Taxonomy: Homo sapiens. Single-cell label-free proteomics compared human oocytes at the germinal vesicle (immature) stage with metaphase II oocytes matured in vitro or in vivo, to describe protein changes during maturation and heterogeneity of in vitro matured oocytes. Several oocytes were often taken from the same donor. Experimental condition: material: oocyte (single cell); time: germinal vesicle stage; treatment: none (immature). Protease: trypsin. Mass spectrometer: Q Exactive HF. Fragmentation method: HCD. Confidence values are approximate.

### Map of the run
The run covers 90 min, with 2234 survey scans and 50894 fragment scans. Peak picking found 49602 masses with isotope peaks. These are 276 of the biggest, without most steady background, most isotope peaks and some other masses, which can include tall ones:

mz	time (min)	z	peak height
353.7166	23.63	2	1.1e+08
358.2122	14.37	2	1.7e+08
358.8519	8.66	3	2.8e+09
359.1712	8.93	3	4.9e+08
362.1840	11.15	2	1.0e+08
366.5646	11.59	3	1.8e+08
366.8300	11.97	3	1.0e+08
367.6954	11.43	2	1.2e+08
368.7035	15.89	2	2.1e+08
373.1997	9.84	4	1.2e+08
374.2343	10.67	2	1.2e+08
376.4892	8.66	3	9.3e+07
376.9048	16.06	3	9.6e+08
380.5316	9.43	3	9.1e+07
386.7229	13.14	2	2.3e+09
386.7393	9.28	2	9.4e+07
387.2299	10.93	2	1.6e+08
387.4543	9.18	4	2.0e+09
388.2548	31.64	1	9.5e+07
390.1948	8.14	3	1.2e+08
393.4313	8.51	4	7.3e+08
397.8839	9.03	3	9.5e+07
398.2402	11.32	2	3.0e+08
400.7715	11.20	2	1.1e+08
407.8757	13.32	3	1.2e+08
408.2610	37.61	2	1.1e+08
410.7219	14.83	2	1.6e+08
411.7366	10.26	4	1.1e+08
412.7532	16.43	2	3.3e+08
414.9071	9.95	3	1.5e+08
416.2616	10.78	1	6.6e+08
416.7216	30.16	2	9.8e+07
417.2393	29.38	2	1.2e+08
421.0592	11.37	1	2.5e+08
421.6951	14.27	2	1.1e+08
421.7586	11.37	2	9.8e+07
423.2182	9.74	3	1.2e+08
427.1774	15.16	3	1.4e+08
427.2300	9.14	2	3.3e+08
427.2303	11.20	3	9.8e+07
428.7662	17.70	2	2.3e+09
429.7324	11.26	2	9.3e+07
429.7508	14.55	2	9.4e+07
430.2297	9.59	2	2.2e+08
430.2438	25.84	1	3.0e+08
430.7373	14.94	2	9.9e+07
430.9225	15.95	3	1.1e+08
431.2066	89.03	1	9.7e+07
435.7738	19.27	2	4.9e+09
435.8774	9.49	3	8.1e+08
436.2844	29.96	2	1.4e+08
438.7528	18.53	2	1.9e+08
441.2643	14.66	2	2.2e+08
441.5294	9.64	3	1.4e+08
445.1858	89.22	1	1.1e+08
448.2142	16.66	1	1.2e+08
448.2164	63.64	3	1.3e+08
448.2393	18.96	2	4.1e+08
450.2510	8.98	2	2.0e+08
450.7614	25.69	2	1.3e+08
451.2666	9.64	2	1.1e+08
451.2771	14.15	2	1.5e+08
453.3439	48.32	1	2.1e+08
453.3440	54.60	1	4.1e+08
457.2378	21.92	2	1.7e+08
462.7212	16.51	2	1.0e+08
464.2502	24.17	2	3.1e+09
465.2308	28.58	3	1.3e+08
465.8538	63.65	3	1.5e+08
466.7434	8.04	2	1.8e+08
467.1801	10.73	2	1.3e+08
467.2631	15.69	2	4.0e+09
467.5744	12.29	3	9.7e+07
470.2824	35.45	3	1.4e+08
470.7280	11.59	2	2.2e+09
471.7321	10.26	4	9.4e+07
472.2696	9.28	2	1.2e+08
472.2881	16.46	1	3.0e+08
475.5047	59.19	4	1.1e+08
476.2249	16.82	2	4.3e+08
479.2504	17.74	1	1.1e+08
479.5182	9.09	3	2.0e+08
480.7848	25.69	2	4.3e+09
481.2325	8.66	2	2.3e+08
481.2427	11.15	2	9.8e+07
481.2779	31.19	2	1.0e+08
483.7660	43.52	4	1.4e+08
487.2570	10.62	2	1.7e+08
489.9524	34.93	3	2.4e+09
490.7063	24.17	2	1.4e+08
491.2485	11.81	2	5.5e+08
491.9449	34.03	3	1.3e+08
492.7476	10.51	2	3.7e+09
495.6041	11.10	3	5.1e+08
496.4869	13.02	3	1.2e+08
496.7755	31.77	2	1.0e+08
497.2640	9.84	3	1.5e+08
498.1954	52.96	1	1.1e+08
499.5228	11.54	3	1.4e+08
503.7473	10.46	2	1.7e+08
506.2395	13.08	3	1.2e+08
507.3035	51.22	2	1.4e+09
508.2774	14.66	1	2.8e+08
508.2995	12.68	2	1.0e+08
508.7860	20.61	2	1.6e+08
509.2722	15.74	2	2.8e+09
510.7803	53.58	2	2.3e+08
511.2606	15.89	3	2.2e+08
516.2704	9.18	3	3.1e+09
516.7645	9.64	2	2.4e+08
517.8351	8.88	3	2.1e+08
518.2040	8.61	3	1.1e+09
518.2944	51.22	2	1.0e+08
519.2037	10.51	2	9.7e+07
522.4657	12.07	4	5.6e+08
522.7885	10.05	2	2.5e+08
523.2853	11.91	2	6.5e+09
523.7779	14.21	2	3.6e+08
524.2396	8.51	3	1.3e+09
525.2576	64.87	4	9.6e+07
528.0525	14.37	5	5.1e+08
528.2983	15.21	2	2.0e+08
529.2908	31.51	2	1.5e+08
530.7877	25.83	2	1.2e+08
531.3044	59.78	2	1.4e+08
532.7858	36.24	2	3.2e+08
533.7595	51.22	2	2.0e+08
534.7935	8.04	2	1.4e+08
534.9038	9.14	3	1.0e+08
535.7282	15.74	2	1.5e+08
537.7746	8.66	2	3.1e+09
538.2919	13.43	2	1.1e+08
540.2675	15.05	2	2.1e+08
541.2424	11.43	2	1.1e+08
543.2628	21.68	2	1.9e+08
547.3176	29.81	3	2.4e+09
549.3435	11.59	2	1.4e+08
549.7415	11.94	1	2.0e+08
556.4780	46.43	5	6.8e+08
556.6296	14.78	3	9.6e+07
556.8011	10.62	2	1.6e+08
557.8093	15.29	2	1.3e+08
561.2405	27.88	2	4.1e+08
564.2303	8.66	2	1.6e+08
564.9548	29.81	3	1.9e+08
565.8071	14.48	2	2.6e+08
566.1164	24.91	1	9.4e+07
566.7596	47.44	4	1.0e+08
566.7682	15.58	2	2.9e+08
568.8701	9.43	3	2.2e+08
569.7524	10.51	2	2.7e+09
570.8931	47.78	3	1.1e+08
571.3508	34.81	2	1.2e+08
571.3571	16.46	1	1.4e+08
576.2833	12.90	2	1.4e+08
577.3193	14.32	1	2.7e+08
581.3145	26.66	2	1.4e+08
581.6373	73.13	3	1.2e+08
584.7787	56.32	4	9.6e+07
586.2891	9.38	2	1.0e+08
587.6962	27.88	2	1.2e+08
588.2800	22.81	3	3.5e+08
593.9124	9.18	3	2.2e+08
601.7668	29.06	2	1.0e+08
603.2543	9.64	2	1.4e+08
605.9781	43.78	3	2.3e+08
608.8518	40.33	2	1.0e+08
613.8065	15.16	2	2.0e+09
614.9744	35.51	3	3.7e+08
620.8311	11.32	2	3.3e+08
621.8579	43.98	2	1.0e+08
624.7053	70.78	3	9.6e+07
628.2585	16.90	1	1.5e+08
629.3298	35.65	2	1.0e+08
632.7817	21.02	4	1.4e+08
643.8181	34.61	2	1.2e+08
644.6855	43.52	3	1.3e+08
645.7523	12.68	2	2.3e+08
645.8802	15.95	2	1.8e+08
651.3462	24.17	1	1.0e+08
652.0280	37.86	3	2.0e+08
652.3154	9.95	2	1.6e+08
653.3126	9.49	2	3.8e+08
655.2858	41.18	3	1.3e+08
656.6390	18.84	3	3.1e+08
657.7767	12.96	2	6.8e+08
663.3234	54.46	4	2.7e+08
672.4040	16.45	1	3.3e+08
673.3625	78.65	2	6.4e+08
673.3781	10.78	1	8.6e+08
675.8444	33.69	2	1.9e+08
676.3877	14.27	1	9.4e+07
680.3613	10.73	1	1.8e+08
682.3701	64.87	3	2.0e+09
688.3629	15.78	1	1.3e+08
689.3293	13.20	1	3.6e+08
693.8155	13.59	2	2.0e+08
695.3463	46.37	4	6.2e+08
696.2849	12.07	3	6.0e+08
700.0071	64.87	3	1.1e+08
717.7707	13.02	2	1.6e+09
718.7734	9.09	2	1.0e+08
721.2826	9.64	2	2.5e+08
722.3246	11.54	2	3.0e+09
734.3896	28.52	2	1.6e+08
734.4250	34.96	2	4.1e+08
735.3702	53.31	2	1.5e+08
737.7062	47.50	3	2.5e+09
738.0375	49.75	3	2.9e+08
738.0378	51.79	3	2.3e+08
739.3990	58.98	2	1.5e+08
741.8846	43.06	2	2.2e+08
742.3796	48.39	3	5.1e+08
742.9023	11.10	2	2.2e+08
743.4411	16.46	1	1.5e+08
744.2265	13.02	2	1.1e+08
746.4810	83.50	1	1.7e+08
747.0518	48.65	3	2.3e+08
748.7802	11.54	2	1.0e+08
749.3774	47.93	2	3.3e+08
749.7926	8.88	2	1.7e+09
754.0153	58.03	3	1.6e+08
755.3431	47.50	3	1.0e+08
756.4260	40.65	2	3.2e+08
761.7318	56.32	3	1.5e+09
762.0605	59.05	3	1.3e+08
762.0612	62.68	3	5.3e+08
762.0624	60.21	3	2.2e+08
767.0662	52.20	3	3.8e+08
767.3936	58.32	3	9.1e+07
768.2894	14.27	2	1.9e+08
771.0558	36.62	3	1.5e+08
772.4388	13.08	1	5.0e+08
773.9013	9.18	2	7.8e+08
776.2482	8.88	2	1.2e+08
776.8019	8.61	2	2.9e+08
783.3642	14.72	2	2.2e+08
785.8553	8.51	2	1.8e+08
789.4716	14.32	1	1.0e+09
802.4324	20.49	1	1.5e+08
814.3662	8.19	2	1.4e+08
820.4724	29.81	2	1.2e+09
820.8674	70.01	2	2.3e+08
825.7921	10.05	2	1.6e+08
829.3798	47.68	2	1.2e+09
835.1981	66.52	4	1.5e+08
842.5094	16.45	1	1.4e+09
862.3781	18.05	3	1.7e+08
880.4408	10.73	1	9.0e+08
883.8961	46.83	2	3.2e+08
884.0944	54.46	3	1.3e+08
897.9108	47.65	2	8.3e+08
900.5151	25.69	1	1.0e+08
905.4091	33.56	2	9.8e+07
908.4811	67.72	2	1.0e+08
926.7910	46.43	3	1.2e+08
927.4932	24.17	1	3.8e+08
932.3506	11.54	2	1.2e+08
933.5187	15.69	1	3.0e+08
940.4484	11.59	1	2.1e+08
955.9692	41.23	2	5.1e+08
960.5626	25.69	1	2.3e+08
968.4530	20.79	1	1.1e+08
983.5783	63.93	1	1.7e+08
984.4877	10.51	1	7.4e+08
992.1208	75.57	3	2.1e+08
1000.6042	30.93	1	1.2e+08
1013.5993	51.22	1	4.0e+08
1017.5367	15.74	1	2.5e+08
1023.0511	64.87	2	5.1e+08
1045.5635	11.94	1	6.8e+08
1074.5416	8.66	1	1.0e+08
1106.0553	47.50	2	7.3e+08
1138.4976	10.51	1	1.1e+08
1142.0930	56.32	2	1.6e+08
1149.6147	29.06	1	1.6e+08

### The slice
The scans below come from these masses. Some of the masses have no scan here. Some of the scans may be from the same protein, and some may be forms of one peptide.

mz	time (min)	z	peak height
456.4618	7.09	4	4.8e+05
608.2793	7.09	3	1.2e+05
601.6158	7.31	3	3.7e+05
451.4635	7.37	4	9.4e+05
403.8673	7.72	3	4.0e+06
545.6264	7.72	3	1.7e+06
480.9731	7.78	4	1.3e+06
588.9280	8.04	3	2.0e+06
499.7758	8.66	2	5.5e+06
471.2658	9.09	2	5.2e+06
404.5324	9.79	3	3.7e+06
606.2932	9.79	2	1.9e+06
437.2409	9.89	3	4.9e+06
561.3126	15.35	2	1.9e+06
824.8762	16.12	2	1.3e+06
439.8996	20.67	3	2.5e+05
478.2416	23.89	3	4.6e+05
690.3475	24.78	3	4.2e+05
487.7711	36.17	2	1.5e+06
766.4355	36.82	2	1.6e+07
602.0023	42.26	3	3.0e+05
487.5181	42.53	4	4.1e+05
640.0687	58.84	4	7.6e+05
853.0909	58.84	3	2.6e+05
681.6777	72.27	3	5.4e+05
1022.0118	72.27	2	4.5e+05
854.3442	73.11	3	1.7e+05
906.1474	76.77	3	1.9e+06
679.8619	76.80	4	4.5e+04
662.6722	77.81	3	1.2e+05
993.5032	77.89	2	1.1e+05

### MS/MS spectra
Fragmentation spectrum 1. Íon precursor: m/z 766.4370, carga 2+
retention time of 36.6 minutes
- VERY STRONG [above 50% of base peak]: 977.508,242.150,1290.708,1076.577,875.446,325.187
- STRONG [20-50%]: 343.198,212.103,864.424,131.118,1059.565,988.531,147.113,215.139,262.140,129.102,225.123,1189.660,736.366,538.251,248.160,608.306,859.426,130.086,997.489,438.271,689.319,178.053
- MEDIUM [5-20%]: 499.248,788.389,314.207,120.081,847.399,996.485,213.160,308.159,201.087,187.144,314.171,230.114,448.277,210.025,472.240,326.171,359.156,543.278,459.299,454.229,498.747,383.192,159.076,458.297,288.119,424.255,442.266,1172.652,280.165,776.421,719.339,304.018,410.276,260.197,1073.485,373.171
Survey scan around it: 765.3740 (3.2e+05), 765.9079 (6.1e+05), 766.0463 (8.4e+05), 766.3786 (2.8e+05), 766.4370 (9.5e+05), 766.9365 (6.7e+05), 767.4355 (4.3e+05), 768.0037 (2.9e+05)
Plausible peptides: {"LQTLVLQQC[+57.0215]SITK": "high"}
Annotation: 977.508 (y8), 242.150 (b2), 1290.708 (y11), 1076.577 (y9), 325.187 (b3-H2O), 343.198 (b3), 864.424 (y7), 147.113 (y1), 215.139 (internal TL), 129.102 (y1-H2O), 225.123 (b2-NH3), 1189.660 (y10), 736.366 (y6), 248.160 (y2), 608.306 (y5), 130.086 (y1-NH3), 438.271 (b4-H2O), 314.207 (internal TLV), 847.399 (y7-NH3), 213.160 (internal LV), 187.144 (internal TL-CO), 448.277 (y4), 326.171 (b3-NH3), 442.266 (internal QTLV), 719.339 (y6-NH3)
Looks chimeric with: ASAELALGENSEVLK, charge 2, m/z 765.91; its peaks: 159.076 (b2), 230.114 (b3), 260.197 (y2), 359.156 (b4), 472.240 (b5), 543.278 (b6), 875.446 (y8), 988.531 (y9), 1059.565 (y10), 1172.652 (y11)

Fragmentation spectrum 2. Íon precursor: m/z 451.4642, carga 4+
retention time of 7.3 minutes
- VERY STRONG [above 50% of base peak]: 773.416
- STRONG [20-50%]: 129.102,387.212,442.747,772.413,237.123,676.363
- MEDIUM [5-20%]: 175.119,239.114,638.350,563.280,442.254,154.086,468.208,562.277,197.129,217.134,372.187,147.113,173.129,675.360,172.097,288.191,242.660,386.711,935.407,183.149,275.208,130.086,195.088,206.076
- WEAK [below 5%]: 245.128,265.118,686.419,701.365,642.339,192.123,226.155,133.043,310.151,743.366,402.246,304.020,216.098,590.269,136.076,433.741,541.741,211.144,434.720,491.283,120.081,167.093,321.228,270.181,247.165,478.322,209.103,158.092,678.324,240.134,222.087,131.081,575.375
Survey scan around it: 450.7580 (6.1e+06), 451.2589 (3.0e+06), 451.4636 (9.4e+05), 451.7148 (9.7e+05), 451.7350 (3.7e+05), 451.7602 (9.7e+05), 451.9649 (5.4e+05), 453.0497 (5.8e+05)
Plausible peptides: {"THAGEKPFPC[+57.0215]NEC[+57.0215]KK": "high"}
Annotation: 129.102 (y1-H2O), 239.114 (b2), 468.208 (y7²⁺), 147.113 (y1), 935.407 (y7), 275.208 (y2), 130.086 (y1-NH3), 133.043 (immonium C(cam)), 310.151 (b3), 590.269 (y9²⁺), 541.741 (y8²⁺), 434.720 (b8²⁺), 120.081 (immonium F), 678.324 (y5)

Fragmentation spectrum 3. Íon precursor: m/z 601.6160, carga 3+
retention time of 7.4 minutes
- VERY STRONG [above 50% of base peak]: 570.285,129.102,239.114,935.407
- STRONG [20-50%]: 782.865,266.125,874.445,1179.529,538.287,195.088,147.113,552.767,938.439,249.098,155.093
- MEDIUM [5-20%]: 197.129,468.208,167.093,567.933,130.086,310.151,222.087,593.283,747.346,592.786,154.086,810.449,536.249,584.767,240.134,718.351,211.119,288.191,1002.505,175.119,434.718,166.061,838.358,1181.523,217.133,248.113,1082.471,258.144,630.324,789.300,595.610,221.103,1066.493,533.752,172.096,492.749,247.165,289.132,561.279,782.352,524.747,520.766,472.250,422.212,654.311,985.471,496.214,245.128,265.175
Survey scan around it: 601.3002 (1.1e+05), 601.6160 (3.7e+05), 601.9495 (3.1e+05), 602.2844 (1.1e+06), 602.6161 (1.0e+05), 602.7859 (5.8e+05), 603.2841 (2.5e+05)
Same neutral mass as scan 2, in a different charge state and at about the same time. The peaks in common include scan 2's b2, b3, b8²⁺, y1, y7 and y7²⁺.
Plausible peptides: {"THAGEKPFPC[+57.0215]NEC[+57.0215]KK": "very high"}
Annotation: 129.102 (y1-H2O), 239.114 (b2), 935.407 (y7), 782.865 (y13²⁺), 266.125 (internal HAG), 1179.529 (y9), 147.113 (y1), 468.208 (y7²⁺), 567.933 (y14³⁺), 130.086 (y1-NH3), 310.151 (b3), 747.346 (y12²⁺), 211.119 (a2), 434.718 (b8²⁺), 838.358 (y6), 1082.471 (y8), 789.300 (internal PC[+57.0215]NEC[+57.0215]K), 595.610 (p-H2O³⁺), 221.103 (b2-H2O), 654.311 (y10²⁺), 496.214 (b5)

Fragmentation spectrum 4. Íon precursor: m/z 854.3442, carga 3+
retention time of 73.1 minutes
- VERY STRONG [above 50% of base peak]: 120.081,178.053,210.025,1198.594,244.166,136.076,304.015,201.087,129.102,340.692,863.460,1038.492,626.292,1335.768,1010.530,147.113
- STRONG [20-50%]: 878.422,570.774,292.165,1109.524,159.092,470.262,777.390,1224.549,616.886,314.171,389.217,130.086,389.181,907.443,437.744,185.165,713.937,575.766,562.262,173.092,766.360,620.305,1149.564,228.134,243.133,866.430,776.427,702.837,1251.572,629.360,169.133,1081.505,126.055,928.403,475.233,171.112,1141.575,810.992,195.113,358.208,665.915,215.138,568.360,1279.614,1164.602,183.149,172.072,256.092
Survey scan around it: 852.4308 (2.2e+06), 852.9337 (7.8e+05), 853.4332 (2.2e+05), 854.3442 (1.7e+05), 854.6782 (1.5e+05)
Plausible peptides: {"IMQSSSEVGYDAMAGDFVNMVEK with an iron(III) ion in place of three protons (+52.911 Da) (unlocalised)": "low"}
Annotation: 120.081 (immonium F), 136.076 (immonium Y), 129.102 (y1-H2O), 1038.492 (y9), 147.113 (y1), 1109.524 (y10), 130.086 (y1-NH3), 620.305 (y5), 866.430 (y7)

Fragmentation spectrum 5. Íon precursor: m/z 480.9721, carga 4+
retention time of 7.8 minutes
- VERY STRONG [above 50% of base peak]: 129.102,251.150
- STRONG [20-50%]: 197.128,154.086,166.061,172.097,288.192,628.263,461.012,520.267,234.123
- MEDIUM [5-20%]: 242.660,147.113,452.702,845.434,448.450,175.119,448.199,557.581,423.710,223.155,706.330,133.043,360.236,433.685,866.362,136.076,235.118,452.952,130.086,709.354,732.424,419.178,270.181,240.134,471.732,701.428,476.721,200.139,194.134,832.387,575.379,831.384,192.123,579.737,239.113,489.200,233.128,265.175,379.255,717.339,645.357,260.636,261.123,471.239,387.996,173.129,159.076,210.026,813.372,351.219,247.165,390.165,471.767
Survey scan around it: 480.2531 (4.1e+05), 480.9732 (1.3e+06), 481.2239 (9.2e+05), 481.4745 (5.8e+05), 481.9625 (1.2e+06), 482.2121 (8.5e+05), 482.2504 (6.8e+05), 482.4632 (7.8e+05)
Plausible peptides: {"IHTGEKPYEC[+57.0215]GEC[+57.0215]GKR": "very high"}
Annotation: 251.150 (b2), 628.263 (y10²⁺), 520.267 (y4), 452.702 (y15⁴⁺), 175.119 (y1), 557.581 (y14³⁺), 223.155 (a2), 706.330 (y6), 133.043 (immonium C(cam)), 360.236 (y3), 433.685 (y7²⁺), 866.362 (y7), 136.076 (immonium Y), 452.952 (y15⁴⁺ iso1), 419.178 (y10³⁺), 476.721 (p-NH3⁴⁺), 579.737 (y9²⁺), 489.200 (y8-H2O²⁺), 260.636 (y4²⁺), 390.165 (internal PYE)

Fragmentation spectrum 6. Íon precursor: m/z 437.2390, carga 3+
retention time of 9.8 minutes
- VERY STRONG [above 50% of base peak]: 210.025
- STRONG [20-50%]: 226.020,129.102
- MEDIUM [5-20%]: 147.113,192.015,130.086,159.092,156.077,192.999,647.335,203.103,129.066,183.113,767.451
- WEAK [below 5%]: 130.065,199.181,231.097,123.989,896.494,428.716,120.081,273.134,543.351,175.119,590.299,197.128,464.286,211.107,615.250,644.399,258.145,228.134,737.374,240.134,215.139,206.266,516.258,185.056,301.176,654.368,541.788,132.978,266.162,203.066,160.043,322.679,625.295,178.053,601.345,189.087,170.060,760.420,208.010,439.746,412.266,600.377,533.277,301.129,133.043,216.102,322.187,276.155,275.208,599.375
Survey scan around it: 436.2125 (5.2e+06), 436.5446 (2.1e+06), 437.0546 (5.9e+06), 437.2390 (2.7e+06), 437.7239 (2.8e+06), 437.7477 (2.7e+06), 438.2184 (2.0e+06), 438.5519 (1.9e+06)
Plausible peptides: {"LNWELNQHKK": "very high"}
Annotation: 129.102 (y1-H2O), 147.113 (y1), 130.086 (y1-NH3), 159.092 (immonium W), 767.451 (y6), 896.494 (y7), 590.299 (y9-NH3²⁺), 211.107 (b2-NH3), 228.134 (b2), 654.368 (y5), 541.788 (y8²⁺), 439.746 (y7-H2O²⁺), 412.266 (y3), 533.277 (y8-NH3²⁺), 275.208 (y2)

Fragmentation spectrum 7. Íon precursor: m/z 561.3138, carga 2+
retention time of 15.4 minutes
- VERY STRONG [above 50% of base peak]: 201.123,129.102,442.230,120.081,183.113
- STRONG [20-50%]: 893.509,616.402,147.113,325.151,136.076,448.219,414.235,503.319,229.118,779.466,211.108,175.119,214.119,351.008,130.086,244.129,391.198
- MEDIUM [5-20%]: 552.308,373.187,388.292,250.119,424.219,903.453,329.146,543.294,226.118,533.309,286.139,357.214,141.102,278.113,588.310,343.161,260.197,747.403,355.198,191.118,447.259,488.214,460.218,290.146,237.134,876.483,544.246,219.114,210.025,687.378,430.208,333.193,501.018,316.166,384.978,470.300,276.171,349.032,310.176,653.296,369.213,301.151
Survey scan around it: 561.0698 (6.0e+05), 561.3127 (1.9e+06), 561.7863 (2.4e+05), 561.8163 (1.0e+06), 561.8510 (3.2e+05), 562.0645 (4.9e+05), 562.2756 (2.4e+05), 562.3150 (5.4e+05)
Plausible peptides: {"EVNYIDKIK": "very high"}
Annotation: 201.123 (a2), 129.102 (y1-H2O), 893.509 (y7), 616.402 (y5), 147.113 (y1), 325.151 (b3-H2O), 136.076 (immonium Y), 503.319 (y4), 229.118 (b2), 779.466 (y6), 211.108 (b2-H2O), 130.086 (y1-NH3), 391.198 (internal NYI), 552.308 (p-H2O²⁺), 388.292 (y3), 357.214 (internal IDK), 343.161 (b3), 260.197 (y2), 447.259 (y7²⁺), 488.214 (b4-H2O), 876.483 (y7-NH3), 470.300 (internal IDKI)

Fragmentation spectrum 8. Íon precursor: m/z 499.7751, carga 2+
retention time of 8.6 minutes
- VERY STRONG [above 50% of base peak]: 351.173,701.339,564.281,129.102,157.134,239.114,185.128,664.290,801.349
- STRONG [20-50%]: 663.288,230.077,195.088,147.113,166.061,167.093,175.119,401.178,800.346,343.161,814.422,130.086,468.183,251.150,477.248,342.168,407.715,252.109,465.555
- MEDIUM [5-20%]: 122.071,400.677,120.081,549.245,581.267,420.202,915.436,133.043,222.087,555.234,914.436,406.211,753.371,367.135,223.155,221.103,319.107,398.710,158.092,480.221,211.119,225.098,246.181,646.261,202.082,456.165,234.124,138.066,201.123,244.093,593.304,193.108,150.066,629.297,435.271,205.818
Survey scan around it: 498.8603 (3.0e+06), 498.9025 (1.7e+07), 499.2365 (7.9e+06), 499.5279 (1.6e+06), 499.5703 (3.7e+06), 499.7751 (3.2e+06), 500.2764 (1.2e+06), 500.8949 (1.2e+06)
Plausible peptides: {"ALIHSAC[+57.0215]VK": "very high"}
Annotation: 351.173 (y6²⁺), 701.339 (y6), 564.281 (y5), 129.102 (y1-H2O), 157.134 (a2), 185.128 (b2), 147.113 (y1), 814.422 (y7), 130.086 (y1-NH3), 477.248 (y4), 342.168 (y6-H2O²⁺), 407.715 (y7²⁺), 133.043 (immonium C(cam)), 406.211 (y3), 753.371 (b7), 319.107 (internal SAC[+57.0215]), 398.710 (y7-H2O²⁺), 246.181 (y2), 456.165 (internal HSAC[+57.0215]), 435.271 (b4)

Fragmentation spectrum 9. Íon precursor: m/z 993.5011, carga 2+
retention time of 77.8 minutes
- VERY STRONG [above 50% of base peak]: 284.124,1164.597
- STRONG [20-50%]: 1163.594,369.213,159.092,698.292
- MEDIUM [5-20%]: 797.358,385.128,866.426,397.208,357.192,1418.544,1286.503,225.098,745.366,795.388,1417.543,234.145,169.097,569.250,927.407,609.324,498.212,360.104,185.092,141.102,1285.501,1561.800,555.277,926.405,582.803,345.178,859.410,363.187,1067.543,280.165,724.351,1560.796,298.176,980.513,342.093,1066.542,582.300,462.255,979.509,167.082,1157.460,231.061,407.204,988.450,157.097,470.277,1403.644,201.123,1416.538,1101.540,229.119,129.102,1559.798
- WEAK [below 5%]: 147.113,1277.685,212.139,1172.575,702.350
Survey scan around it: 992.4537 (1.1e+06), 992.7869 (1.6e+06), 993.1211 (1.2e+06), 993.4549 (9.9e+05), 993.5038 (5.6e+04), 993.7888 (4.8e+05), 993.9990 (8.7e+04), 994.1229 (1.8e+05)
Plausible peptides: {"LWILC[+57.0215]QALENPNC[+57.0215]NLK": "high"}
Annotation: 159.092 (immonium W), 745.366 (y6), 859.410 (y7), 988.450 (y8), 1101.540 (y9), 129.102 (y1-H2O), 147.113 (y1), 1172.575 (y10)

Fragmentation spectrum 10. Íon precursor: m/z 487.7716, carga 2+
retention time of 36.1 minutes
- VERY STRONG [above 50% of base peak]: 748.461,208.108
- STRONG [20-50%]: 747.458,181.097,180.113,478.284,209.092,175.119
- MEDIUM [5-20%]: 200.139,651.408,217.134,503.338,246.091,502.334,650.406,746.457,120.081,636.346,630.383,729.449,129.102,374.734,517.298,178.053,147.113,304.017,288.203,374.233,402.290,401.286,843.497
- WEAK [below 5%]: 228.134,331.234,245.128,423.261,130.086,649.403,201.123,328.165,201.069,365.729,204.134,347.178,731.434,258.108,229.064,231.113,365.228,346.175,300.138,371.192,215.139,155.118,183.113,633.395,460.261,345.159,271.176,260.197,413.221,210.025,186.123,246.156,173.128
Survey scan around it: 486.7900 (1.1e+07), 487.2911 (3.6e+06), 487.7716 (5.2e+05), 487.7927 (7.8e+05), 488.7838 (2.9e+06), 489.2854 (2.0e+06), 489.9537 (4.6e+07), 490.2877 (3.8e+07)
Plausible peptides: {"MNVLADALK": "high"}
Annotation: 246.091 (b2), 630.383 (y6), 729.449 (y7), 129.102 (y1-H2O), 517.298 (y5), 147.113 (y1), 843.497 (y8), 331.234 (y3), 130.086 (y1-NH3), 229.064 (b2-NH3), 365.228 (y7²⁺), 345.159 (b3), 260.197 (y2)
Looks chimeric with: QPPFTLIR, charge 2, m/z 486.29; its peaks: 175.119 (y1), 288.203 (y2), 401.286 (y3), 502.334 (y4), 649.403 (y5), 746.457 (y6)

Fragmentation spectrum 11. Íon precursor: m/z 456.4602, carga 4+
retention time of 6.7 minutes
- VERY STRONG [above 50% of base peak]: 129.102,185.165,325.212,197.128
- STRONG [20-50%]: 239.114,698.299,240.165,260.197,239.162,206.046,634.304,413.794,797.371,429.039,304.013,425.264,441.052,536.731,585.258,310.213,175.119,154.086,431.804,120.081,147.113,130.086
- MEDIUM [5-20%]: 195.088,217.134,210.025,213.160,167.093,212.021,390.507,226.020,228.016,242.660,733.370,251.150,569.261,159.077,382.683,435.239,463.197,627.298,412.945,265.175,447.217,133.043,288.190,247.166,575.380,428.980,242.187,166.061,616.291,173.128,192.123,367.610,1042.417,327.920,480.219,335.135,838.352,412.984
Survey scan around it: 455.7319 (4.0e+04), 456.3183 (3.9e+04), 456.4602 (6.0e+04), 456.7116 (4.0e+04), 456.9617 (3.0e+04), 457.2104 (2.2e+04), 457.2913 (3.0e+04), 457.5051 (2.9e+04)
Plausible peptides: {"THTGEKPFSC[+57.0215]NEC[+57.0215]KK": "very high"}
Annotation: 129.102 (y1-H2O), 239.114 (b2), 536.731 (y8²⁺), 585.258 (y9²⁺), 120.081 (immonium F), 147.113 (y1), 130.086 (y1-NH3), 390.507 (y9³⁺), 435.239 (y3), 463.197 (y7²⁺), 133.043 (immonium C(cam)), 838.352 (y6)

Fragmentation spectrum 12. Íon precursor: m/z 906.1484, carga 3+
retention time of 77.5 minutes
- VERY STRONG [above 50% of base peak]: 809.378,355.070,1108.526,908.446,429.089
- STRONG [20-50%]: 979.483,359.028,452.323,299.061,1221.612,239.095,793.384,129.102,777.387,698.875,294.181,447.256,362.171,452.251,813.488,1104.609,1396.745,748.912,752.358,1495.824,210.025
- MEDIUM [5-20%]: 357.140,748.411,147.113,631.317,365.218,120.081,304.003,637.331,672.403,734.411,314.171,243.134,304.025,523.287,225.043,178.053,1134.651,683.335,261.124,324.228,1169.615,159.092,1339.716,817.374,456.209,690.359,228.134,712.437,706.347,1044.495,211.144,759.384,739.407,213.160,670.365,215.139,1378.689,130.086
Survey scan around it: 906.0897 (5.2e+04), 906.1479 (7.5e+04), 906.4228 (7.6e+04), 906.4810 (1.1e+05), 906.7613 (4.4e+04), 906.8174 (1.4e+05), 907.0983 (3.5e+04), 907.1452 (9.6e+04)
Plausible peptides: {"KPLLPYTPGSDVAGVIEAVGDNASAFK": "very high"}
Annotation: 809.378 (y8), 1108.526 (y11), 908.446 (y9), 979.483 (y10), 452.323 (b4), 1221.612 (y12), 129.102 (y1-H2O), 698.875 (b14²⁺), 294.181 (y2), 447.256 (b8-NH3²⁺), 362.171 (internal PYT), 452.251 (y4), 813.488 (b7), 1396.745 (b14), 748.912 (b15²⁺ iso1), 752.358 (y7), 1495.824 (b15), 357.140 (internal PGSD), 748.411 (b15²⁺), 147.113 (y1), 365.218 (y3), 120.081 (immonium F), 637.331 (y6), 314.171 (internal IEA), 243.134 (internal IE), 523.287 (y5), 261.124 (internal PY), 324.228 (internal PLL), 1169.615 (b11), 1339.716 (b13), 456.209 (internal PGSDV), 690.359 (b14-NH3²⁺), 228.134 (internal VAG), 712.437 (b6), 211.144 (internal PL), 739.407 (b15-H2O²⁺), 213.160 (internal VI), 670.365 (b13²⁺), 215.139 (internal IE-CO), 130.086 (y1-NH3)

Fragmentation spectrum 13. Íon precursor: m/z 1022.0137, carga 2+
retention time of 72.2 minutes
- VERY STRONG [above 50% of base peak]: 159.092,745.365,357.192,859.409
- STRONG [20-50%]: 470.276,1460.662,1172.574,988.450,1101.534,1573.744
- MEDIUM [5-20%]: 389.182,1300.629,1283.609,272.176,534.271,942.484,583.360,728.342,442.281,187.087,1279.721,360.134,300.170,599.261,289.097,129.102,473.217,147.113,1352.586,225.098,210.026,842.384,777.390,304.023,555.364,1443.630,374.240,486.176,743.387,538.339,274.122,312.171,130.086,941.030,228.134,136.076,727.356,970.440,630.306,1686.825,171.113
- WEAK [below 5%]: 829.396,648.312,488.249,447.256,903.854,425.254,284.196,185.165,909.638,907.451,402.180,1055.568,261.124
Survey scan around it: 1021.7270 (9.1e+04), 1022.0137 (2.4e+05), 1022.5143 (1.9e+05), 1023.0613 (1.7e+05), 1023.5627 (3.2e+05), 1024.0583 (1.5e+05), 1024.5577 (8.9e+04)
Compared with scan 9, the neutral mass is about 57.03 Da heavier. The peaks in common include scan 9's y1, y6, y7, y8, y9 and y10.
Plausible peptides: {"GLWILC[+57.0215]QALENPNC[+57.0215]NLK": "very high"}
Annotation: 159.092 (immonium W), 745.365 (y6), 357.192 (b3), 859.409 (y7), 470.276 (b4), 1460.662 (y12), 1172.574 (y10), 988.450 (y8), 1101.534 (y9), 1573.744 (y13), 1300.629 (y11), 1283.609 (y11-NH3), 272.176 (internal LW-CO), 534.271 (y4), 942.484 (b8), 583.360 (b5), 728.342 (y6-NH3), 442.281 (a4), 360.134 (internal C[+57.0215]QA), 300.170 (internal LW), 599.261 (internal PNC[+57.0215]NL), 289.097 (internal C[+57.0215]Q), 129.102 (y1-H2O), 473.217 (internal LC[+57.0215]QA), 147.113 (y1), 842.384 (y7-NH3), 555.364 (a5), 1443.630 (y12-NH3), 374.240 (y3), 486.176 (internal NPNC[+57.0215]), 743.387 (b6), 274.122 (internal LC[+57.0215]), 130.086 (y1-NH3), 228.134 (internal NL), 970.440 (y8-H2O), 1686.825 (y14), 171.113 (b2), 648.312 (y5), 402.180 (internal LC[+57.0215]Q), 1055.568 (b9)

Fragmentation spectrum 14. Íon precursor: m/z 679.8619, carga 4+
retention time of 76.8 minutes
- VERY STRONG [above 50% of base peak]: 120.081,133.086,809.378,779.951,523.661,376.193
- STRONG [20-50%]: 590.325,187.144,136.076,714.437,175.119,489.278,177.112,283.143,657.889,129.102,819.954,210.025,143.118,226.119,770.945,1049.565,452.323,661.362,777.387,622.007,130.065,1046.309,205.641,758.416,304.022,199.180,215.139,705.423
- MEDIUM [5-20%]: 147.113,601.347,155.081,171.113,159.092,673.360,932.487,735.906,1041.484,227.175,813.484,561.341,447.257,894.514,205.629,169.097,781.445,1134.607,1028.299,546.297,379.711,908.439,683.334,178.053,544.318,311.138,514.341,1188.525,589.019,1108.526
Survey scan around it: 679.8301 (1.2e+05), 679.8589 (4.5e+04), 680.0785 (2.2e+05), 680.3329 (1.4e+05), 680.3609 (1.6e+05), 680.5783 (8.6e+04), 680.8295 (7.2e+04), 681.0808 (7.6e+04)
The same neutral mass as scan 12, at another charge. Recurring here: that scan's b4, b7, y1, y8, y9 and y11.
Plausible peptides: {"KPLLPYTPGSDVAGVIEAVGDNASAFK": "low"}
Annotation: 120.081 (immonium F), 809.378 (y8), 136.076 (immonium Y), 129.102 (y1-H2O), 452.323 (b4), 661.362 (b13-H2O²⁺), 147.113 (y1), 813.484 (b7), 447.257 (b8-NH3²⁺), 908.439 (y9), 1108.526 (y11)

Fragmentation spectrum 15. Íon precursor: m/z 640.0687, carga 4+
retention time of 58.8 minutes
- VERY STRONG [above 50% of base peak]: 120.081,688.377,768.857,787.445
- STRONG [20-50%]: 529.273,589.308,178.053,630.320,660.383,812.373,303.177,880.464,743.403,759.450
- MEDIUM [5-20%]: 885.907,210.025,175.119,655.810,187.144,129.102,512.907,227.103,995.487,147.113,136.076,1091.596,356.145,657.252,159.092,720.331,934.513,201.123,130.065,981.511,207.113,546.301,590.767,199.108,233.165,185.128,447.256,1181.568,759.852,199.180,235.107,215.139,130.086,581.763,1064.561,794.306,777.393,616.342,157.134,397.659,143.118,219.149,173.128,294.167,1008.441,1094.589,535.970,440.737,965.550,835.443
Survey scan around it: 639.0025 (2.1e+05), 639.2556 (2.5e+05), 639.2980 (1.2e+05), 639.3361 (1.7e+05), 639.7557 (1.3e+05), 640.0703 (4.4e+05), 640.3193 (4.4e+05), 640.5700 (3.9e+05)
Plausible peptides: {"FRDVAVVFSPEEWDHLTPEQR": "very high"}
Annotation: 120.081 (immonium F), 688.377 (b6), 768.857 (y12²⁺), 787.445 (b7), 529.273 (y4), 589.308 (b5), 630.320 (y5), 660.383 (a6), 812.373 (y13²⁺), 303.177 (y2), 880.464 (y7), 743.403 (y6), 759.450 (a7), 885.907 (y14²⁺), 175.119 (y1), 655.810 (y10²⁺), 187.144 (internal LT-CO), 512.907 (y12³⁺), 227.103 (internal PE), 995.487 (y8), 356.145 (internal PEE), 657.252 (internal PEEWD), 159.092 (immonium W), 720.331 (y11²⁺), 934.513 (b8), 207.113 (internal FS-CO), 199.108 (internal TP), 1181.568 (y9), 759.852 (y12-H2O²⁺), 235.107 (internal FS), 215.139 (internal LT), 794.306 (internal PEEWDH), 440.737 (y7²⁺)

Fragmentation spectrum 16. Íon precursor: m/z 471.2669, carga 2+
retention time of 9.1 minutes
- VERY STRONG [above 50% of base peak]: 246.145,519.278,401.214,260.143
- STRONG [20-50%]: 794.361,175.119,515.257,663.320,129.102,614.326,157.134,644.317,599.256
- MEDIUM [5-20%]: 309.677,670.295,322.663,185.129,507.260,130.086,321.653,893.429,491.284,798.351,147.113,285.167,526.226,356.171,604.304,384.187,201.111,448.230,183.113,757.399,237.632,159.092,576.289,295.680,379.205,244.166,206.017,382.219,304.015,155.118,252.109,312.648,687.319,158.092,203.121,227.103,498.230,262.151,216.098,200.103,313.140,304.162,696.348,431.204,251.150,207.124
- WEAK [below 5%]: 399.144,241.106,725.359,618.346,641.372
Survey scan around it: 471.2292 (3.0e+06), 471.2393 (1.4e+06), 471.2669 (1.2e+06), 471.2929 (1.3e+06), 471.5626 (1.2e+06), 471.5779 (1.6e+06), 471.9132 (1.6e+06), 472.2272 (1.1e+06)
Against scan 8, this peptide measures about 57.02 Da lighter. Shared peaks include scan 8's b2 and y1. Moved by the same mass, divided by the ion's charge: that scan's b7 to 696.348, y5 to 507.260, y6 to 644.317, y6²⁺ to 322.663, y7 to 757.399.
Plausible peptides: {"ALIHSACVK": "moderate"}
Annotation: 129.102 (y1-H2O), 157.134 (a2), 644.317 (y6), 322.663 (y6²⁺), 185.129 (b2), 507.260 (y5), 130.086 (y1-NH3), 147.113 (y1), 757.399 (y7), 379.205 (y7²⁺), 696.348 (b7)

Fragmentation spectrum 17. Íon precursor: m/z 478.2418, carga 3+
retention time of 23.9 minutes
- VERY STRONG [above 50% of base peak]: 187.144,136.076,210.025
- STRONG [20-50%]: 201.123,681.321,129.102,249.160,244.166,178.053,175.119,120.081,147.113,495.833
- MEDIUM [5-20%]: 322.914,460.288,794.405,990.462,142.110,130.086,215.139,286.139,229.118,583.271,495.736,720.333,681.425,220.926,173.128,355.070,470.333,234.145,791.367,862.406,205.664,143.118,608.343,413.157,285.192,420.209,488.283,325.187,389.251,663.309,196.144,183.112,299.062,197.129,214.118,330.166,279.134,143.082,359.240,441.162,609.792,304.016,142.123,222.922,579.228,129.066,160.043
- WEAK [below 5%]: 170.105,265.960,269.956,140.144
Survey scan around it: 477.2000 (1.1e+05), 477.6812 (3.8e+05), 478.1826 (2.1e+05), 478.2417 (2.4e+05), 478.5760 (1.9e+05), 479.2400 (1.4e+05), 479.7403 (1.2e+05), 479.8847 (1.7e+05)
Plausible peptides: {"TIDLGAAAHYTGDK": "very high"}
Annotation: 187.144 (a2), 136.076 (immonium Y), 129.102 (y1-H2O), 147.113 (y1), 990.462 (y10), 130.086 (y1-NH3), 215.139 (b2), 286.139 (internal DLG), 583.271 (y5), 495.736 (y10²⁺), 720.333 (y6), 791.367 (y7), 862.406 (y8), 420.209 (y4), 197.129 (b2-H2O), 214.118 (internal AAA), 330.166 (b3), 609.792 (y12²⁺)

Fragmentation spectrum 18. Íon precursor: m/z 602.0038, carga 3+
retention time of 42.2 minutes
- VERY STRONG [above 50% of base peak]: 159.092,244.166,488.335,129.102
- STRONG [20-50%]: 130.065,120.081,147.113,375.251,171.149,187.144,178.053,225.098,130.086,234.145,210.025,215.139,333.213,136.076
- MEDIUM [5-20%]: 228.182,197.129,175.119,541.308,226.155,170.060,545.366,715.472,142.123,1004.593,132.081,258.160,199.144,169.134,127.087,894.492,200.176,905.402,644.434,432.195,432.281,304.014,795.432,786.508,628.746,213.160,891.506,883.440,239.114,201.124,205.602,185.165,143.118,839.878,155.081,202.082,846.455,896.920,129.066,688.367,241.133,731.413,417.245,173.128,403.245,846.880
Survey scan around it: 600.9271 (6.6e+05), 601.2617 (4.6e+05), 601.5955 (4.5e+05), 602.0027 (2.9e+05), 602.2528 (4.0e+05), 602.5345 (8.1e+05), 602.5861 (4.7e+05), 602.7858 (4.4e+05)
Plausible peptides: {"LTEASC[+57.0215]KDLAAVLVVSK": "very high"}
Annotation: 129.102 (y1-H2O), 147.113 (y1), 187.144 (a2), 130.086 (y1-NH3), 234.145 (y2), 215.139 (b2), 333.213 (y3), 197.129 (b2-H2O), 545.366 (y5), 715.472 (y7), 905.402 (b8), 644.434 (y6), 432.281 (y4), 795.432 (y15²⁺), 786.508 (y8)

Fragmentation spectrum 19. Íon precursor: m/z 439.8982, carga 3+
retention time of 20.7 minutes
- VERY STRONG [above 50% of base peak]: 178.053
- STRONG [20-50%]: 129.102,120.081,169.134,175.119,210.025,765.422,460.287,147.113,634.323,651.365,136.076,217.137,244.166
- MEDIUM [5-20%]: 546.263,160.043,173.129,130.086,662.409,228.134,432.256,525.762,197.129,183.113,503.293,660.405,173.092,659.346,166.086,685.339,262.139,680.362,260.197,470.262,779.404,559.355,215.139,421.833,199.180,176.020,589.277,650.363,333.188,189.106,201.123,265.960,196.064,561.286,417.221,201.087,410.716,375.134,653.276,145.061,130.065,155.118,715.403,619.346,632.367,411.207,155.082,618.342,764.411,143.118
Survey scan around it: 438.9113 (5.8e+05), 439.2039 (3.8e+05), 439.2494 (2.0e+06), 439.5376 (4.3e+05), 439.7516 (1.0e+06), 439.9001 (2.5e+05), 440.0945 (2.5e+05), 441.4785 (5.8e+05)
Plausible peptides: {"MKFPGPLENQR with an M+1 precursor": "moderate"}
Annotation: 120.081 (immonium F), 175.119 (y1), 546.263 (y4), 659.346 (y5), 561.286 (b5), 417.221 (y3)

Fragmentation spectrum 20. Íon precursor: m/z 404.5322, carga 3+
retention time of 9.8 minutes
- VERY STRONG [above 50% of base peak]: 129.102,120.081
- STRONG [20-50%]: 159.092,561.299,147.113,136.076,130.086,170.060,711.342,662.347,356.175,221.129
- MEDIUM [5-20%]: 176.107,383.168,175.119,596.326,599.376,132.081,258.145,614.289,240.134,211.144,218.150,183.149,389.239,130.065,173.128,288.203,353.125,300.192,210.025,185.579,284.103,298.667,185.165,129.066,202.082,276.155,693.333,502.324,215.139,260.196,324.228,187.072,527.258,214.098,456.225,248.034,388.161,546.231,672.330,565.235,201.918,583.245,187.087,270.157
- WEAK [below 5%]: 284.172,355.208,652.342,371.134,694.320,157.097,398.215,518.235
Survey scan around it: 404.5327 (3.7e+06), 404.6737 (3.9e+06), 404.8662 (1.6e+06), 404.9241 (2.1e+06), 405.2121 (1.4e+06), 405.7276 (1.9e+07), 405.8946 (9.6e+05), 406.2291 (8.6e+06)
Plausible peptides: {"WNSLPSENHK": "very high"}
Annotation: 129.102 (y1-H2O), 159.092 (immonium W), 147.113 (y1), 130.086 (y1-NH3), 711.342 (y6), 356.175 (y6²⁺), 614.289 (y5), 284.103 (b2-NH3), 693.333 (y6-H2O), 527.258 (y4), 388.161 (b3), 565.235 (internal PSENH), 284.172 (y2), 371.134 (b3-NH3), 694.320 (y6-NH3), 398.215 (y3)

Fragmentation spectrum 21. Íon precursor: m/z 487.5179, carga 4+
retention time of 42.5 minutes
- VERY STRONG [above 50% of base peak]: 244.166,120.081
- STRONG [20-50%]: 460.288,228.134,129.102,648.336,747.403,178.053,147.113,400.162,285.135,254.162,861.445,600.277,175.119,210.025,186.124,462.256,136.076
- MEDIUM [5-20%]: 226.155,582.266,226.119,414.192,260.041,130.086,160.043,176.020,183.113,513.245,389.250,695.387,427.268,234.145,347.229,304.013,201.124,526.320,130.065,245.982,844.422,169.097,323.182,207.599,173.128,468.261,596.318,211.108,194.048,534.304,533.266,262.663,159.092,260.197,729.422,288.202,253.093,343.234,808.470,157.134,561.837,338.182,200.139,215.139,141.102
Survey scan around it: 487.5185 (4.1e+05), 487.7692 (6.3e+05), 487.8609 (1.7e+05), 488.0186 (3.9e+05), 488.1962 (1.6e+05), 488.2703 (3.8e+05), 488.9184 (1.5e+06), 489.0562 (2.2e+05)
Plausible peptides: {"FHDISPQAPTHFLVIPK": "very high"}
Annotation: 244.166 (y2), 120.081 (immonium F), 129.102 (y1-H2O), 147.113 (y1), 400.162 (b3), 285.135 (b2), 600.277 (b5), 226.155 (y2-H2O), 582.266 (b5-H2O), 130.086 (y1-NH3), 513.245 (b4), 695.387 (internal PTHFLV), 427.268 (y7²⁺), 526.320 (y9²⁺), 596.318 (internal PTHFL), 561.837 (y10²⁺)

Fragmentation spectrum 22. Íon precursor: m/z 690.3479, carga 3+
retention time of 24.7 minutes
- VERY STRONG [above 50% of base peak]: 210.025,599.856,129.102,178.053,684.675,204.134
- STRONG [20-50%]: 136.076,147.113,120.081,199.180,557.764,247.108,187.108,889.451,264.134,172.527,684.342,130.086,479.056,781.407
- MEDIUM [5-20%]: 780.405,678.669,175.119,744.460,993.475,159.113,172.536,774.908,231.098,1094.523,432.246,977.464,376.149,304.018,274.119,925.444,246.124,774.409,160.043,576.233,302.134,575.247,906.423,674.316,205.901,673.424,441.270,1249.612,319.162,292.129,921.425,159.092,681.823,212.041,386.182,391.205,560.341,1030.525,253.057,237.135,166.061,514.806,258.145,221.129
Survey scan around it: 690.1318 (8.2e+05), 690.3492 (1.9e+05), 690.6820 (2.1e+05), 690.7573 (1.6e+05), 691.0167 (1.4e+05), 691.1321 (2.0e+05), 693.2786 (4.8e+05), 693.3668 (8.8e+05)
Plausible peptides: {"QYTEAVKDC[+57.0215]TEALKLDGK": "very high"}
Annotation: 129.102 (y1-H2O), 684.675 (p-NH3³⁺), 204.134 (y2), 136.076 (immonium Y), 147.113 (y1), 187.108 (y2-NH3), 889.451 (y16²⁺), 264.134 (a2), 684.342 (p-H2O³⁺), 130.086 (y1-NH3), 744.460 (y7), 774.908 (y14²⁺ iso1), 432.246 (y4), 376.149 (b3-NH3), 274.119 (b2-H2O), 774.409 (y14²⁺), 576.233 (b5-NH3), 302.134 (y3-NH3), 575.247 (b5-H2O), 674.316 (b6-H2O), 673.424 (y6), 1249.612 (y11), 319.162 (y3), 292.129 (b2), 560.341 (y5)

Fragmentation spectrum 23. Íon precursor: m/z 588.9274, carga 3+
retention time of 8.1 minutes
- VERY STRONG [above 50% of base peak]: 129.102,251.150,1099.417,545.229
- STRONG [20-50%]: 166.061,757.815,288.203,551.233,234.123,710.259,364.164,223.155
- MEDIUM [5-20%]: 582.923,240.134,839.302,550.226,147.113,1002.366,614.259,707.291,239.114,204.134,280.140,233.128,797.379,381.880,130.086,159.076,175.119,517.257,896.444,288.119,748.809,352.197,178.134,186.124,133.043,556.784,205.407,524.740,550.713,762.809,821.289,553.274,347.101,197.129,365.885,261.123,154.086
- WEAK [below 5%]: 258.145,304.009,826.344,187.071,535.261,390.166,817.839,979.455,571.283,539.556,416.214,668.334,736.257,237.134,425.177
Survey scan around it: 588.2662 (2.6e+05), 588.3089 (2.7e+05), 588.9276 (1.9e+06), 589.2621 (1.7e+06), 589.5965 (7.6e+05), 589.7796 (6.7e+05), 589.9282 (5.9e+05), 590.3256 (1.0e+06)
Relative to scan 5, the neutral mass is about 156.10 Da lighter. The peaks in common include scan 5's b2. Shifted by that mass: scan 5's y3 to 204.134 (y2 here), y4 to 364.164 (y3 here), y6 to 550.226 (y5 here), y7 to 710.259 (y6 here).
Plausible peptides: {"IHTGEKPYEC[+57.0215]GEC[+57.0215]GK": "very high"}
Annotation: 129.102 (y1-H2O), 251.150 (b2), 1099.417 (y9), 757.815 (y13²⁺), 551.233 (y14³⁺), 710.259 (y6), 364.164 (y3), 223.155 (a2), 582.923 (p-H2O³⁺), 240.134 (internal EK-H2O), 839.302 (y7), 550.226 (y5), 147.113 (y1), 1002.366 (y8), 614.259 (y10²⁺), 707.291 (y12²⁺), 239.114 (internal HT), 204.134 (y2), 233.128 (internal PY-CO), 130.086 (y1-NH3), 159.076 (internal TG), 288.119 (internal TGE), 748.809 (y13-H2O²⁺), 352.197 (b3), 186.124 (y2-H2O), 133.043 (immonium C(cam)), 821.289 (y7-H2O), 347.101 (internal EC[+57.0215]G), 261.123 (internal PY), 258.145 (internal EK), 826.344 (y14²⁺), 187.071 (internal GE), 390.166 (internal PYE), 817.839 (y14-NH3²⁺), 416.214 (internal TGEK), 736.257 (internal PYEC[+57.0215]GE), 425.177 (internal HTGE)

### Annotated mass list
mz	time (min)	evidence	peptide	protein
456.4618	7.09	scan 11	THTGEKPFSC[+57.0215]NEC[+57.0215]KK	ZNF840P
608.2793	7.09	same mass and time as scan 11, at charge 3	THTGEKPFSC[+57.0215]NEC[+57.0215]KK	ZNF840P
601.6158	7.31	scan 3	THAGEKPFPC[+57.0215]NEC[+57.0215]KK	ZNF840P
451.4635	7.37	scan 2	THAGEKPFPC[+57.0215]NEC[+57.0215]KK	ZNF840P
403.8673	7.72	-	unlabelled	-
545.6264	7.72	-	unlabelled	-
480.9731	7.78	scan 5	IHTGEKPYEC[+57.0215]GEC[+57.0215]GKR	ZNF840P
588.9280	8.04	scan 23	IHTGEKPYEC[+57.0215]GEC[+57.0215]GK	ZNF840P (or a close relative)
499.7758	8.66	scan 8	ALIHSAC[+57.0215]VK	CRYZ
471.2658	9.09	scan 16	ALIHSACVK (uncertain)	CRYZ, if the peptide is right
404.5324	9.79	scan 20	WNSLPSENHK	TOMM34
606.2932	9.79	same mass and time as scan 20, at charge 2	WNSLPSENHK	TOMM34
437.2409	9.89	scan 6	LNWELNQHKK	ZNF840P
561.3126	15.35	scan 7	EVNYIDKIK	CRYZ
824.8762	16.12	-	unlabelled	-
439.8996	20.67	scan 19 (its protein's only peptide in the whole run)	MKFPGPLENQR with an M+1 precursor (uncertain)	CCNI, if the peptide is right (rests on one peptide)
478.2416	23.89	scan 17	TIDLGAAAHYTGDK	CLINT1
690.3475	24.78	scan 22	QYTEAVKDC[+57.0215]TEALKLDGK	TOMM34
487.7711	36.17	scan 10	MNVLADALK	RPS15A
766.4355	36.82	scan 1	LQTLVLQQC[+57.0215]SITK	NLRP7
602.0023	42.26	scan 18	LTEASC[+57.0215]KDLAAVLVVSK	NLRP7
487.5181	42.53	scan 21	FHDISPQAPTHFLVIPK	HINT1
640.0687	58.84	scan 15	FRDVAVVFSPEEWDHLTPEQR	ZNF840P
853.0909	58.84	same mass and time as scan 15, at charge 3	FRDVAVVFSPEEWDHLTPEQR	ZNF840P
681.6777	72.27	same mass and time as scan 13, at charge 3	GLWILC[+57.0215]QALENPNC[+57.0215]NLK	NLRP7
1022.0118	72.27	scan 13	GLWILC[+57.0215]QALENPNC[+57.0215]NLK	NLRP7
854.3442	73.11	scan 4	IMQSSSEVGYDAMAGDFVNMVEK and an iron(III) ion in place of three protons (+52.911 Da), position not fixed by the fragments (only a guess)	HSPD1, if the peptide is right
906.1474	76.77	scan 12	KPLLPYTPGSDVAGVIEAVGDNASAFK	CRYZ
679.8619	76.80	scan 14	KPLLPYTPGSDVAGVIEAVGDNASAFK (uncertain)	CRYZ, if the peptide is right
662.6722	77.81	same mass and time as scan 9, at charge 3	LWILC[+57.0215]QALENPNC[+57.0215]NLK	NLRP7
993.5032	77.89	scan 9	LWILC[+57.0215]QALENPNC[+57.0215]NLK	NLRP7

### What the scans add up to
- Scans 1, 9, 13 and 18: 4 peptides of NACHT, LRR and PYD domains-containing protein 7 (NLRP7, Q8WX94). These scans cover residues 830-846, 877-889 and 918-934 of its 980 residues.
- Scans 2, 3, 5, 6, 11, 15 and 23: 6 peptides of Zinc finger protein 840 (ZNF840P, A6NDX5). These scans cover residues 44-64, 354-368, 456-481 and 542-556 of its 716 residues. 1 of the peptides could also come from a close relative.
- Scans 7, 8 and 12: 3 peptides of Quinone oxidoreductase (CRYZ, Q08257). These scans cover residues 62-88, 139-147 and 202-210 of its 329 residues. Scans 14 and 16 may belong here too.
- Scans 20 and 22: 2 peptides of Mitochondrial import receptor subunit TOM34 (TOMM34, Q15785). These scans cover residues 158-167 and 242-259 of its 309 residues.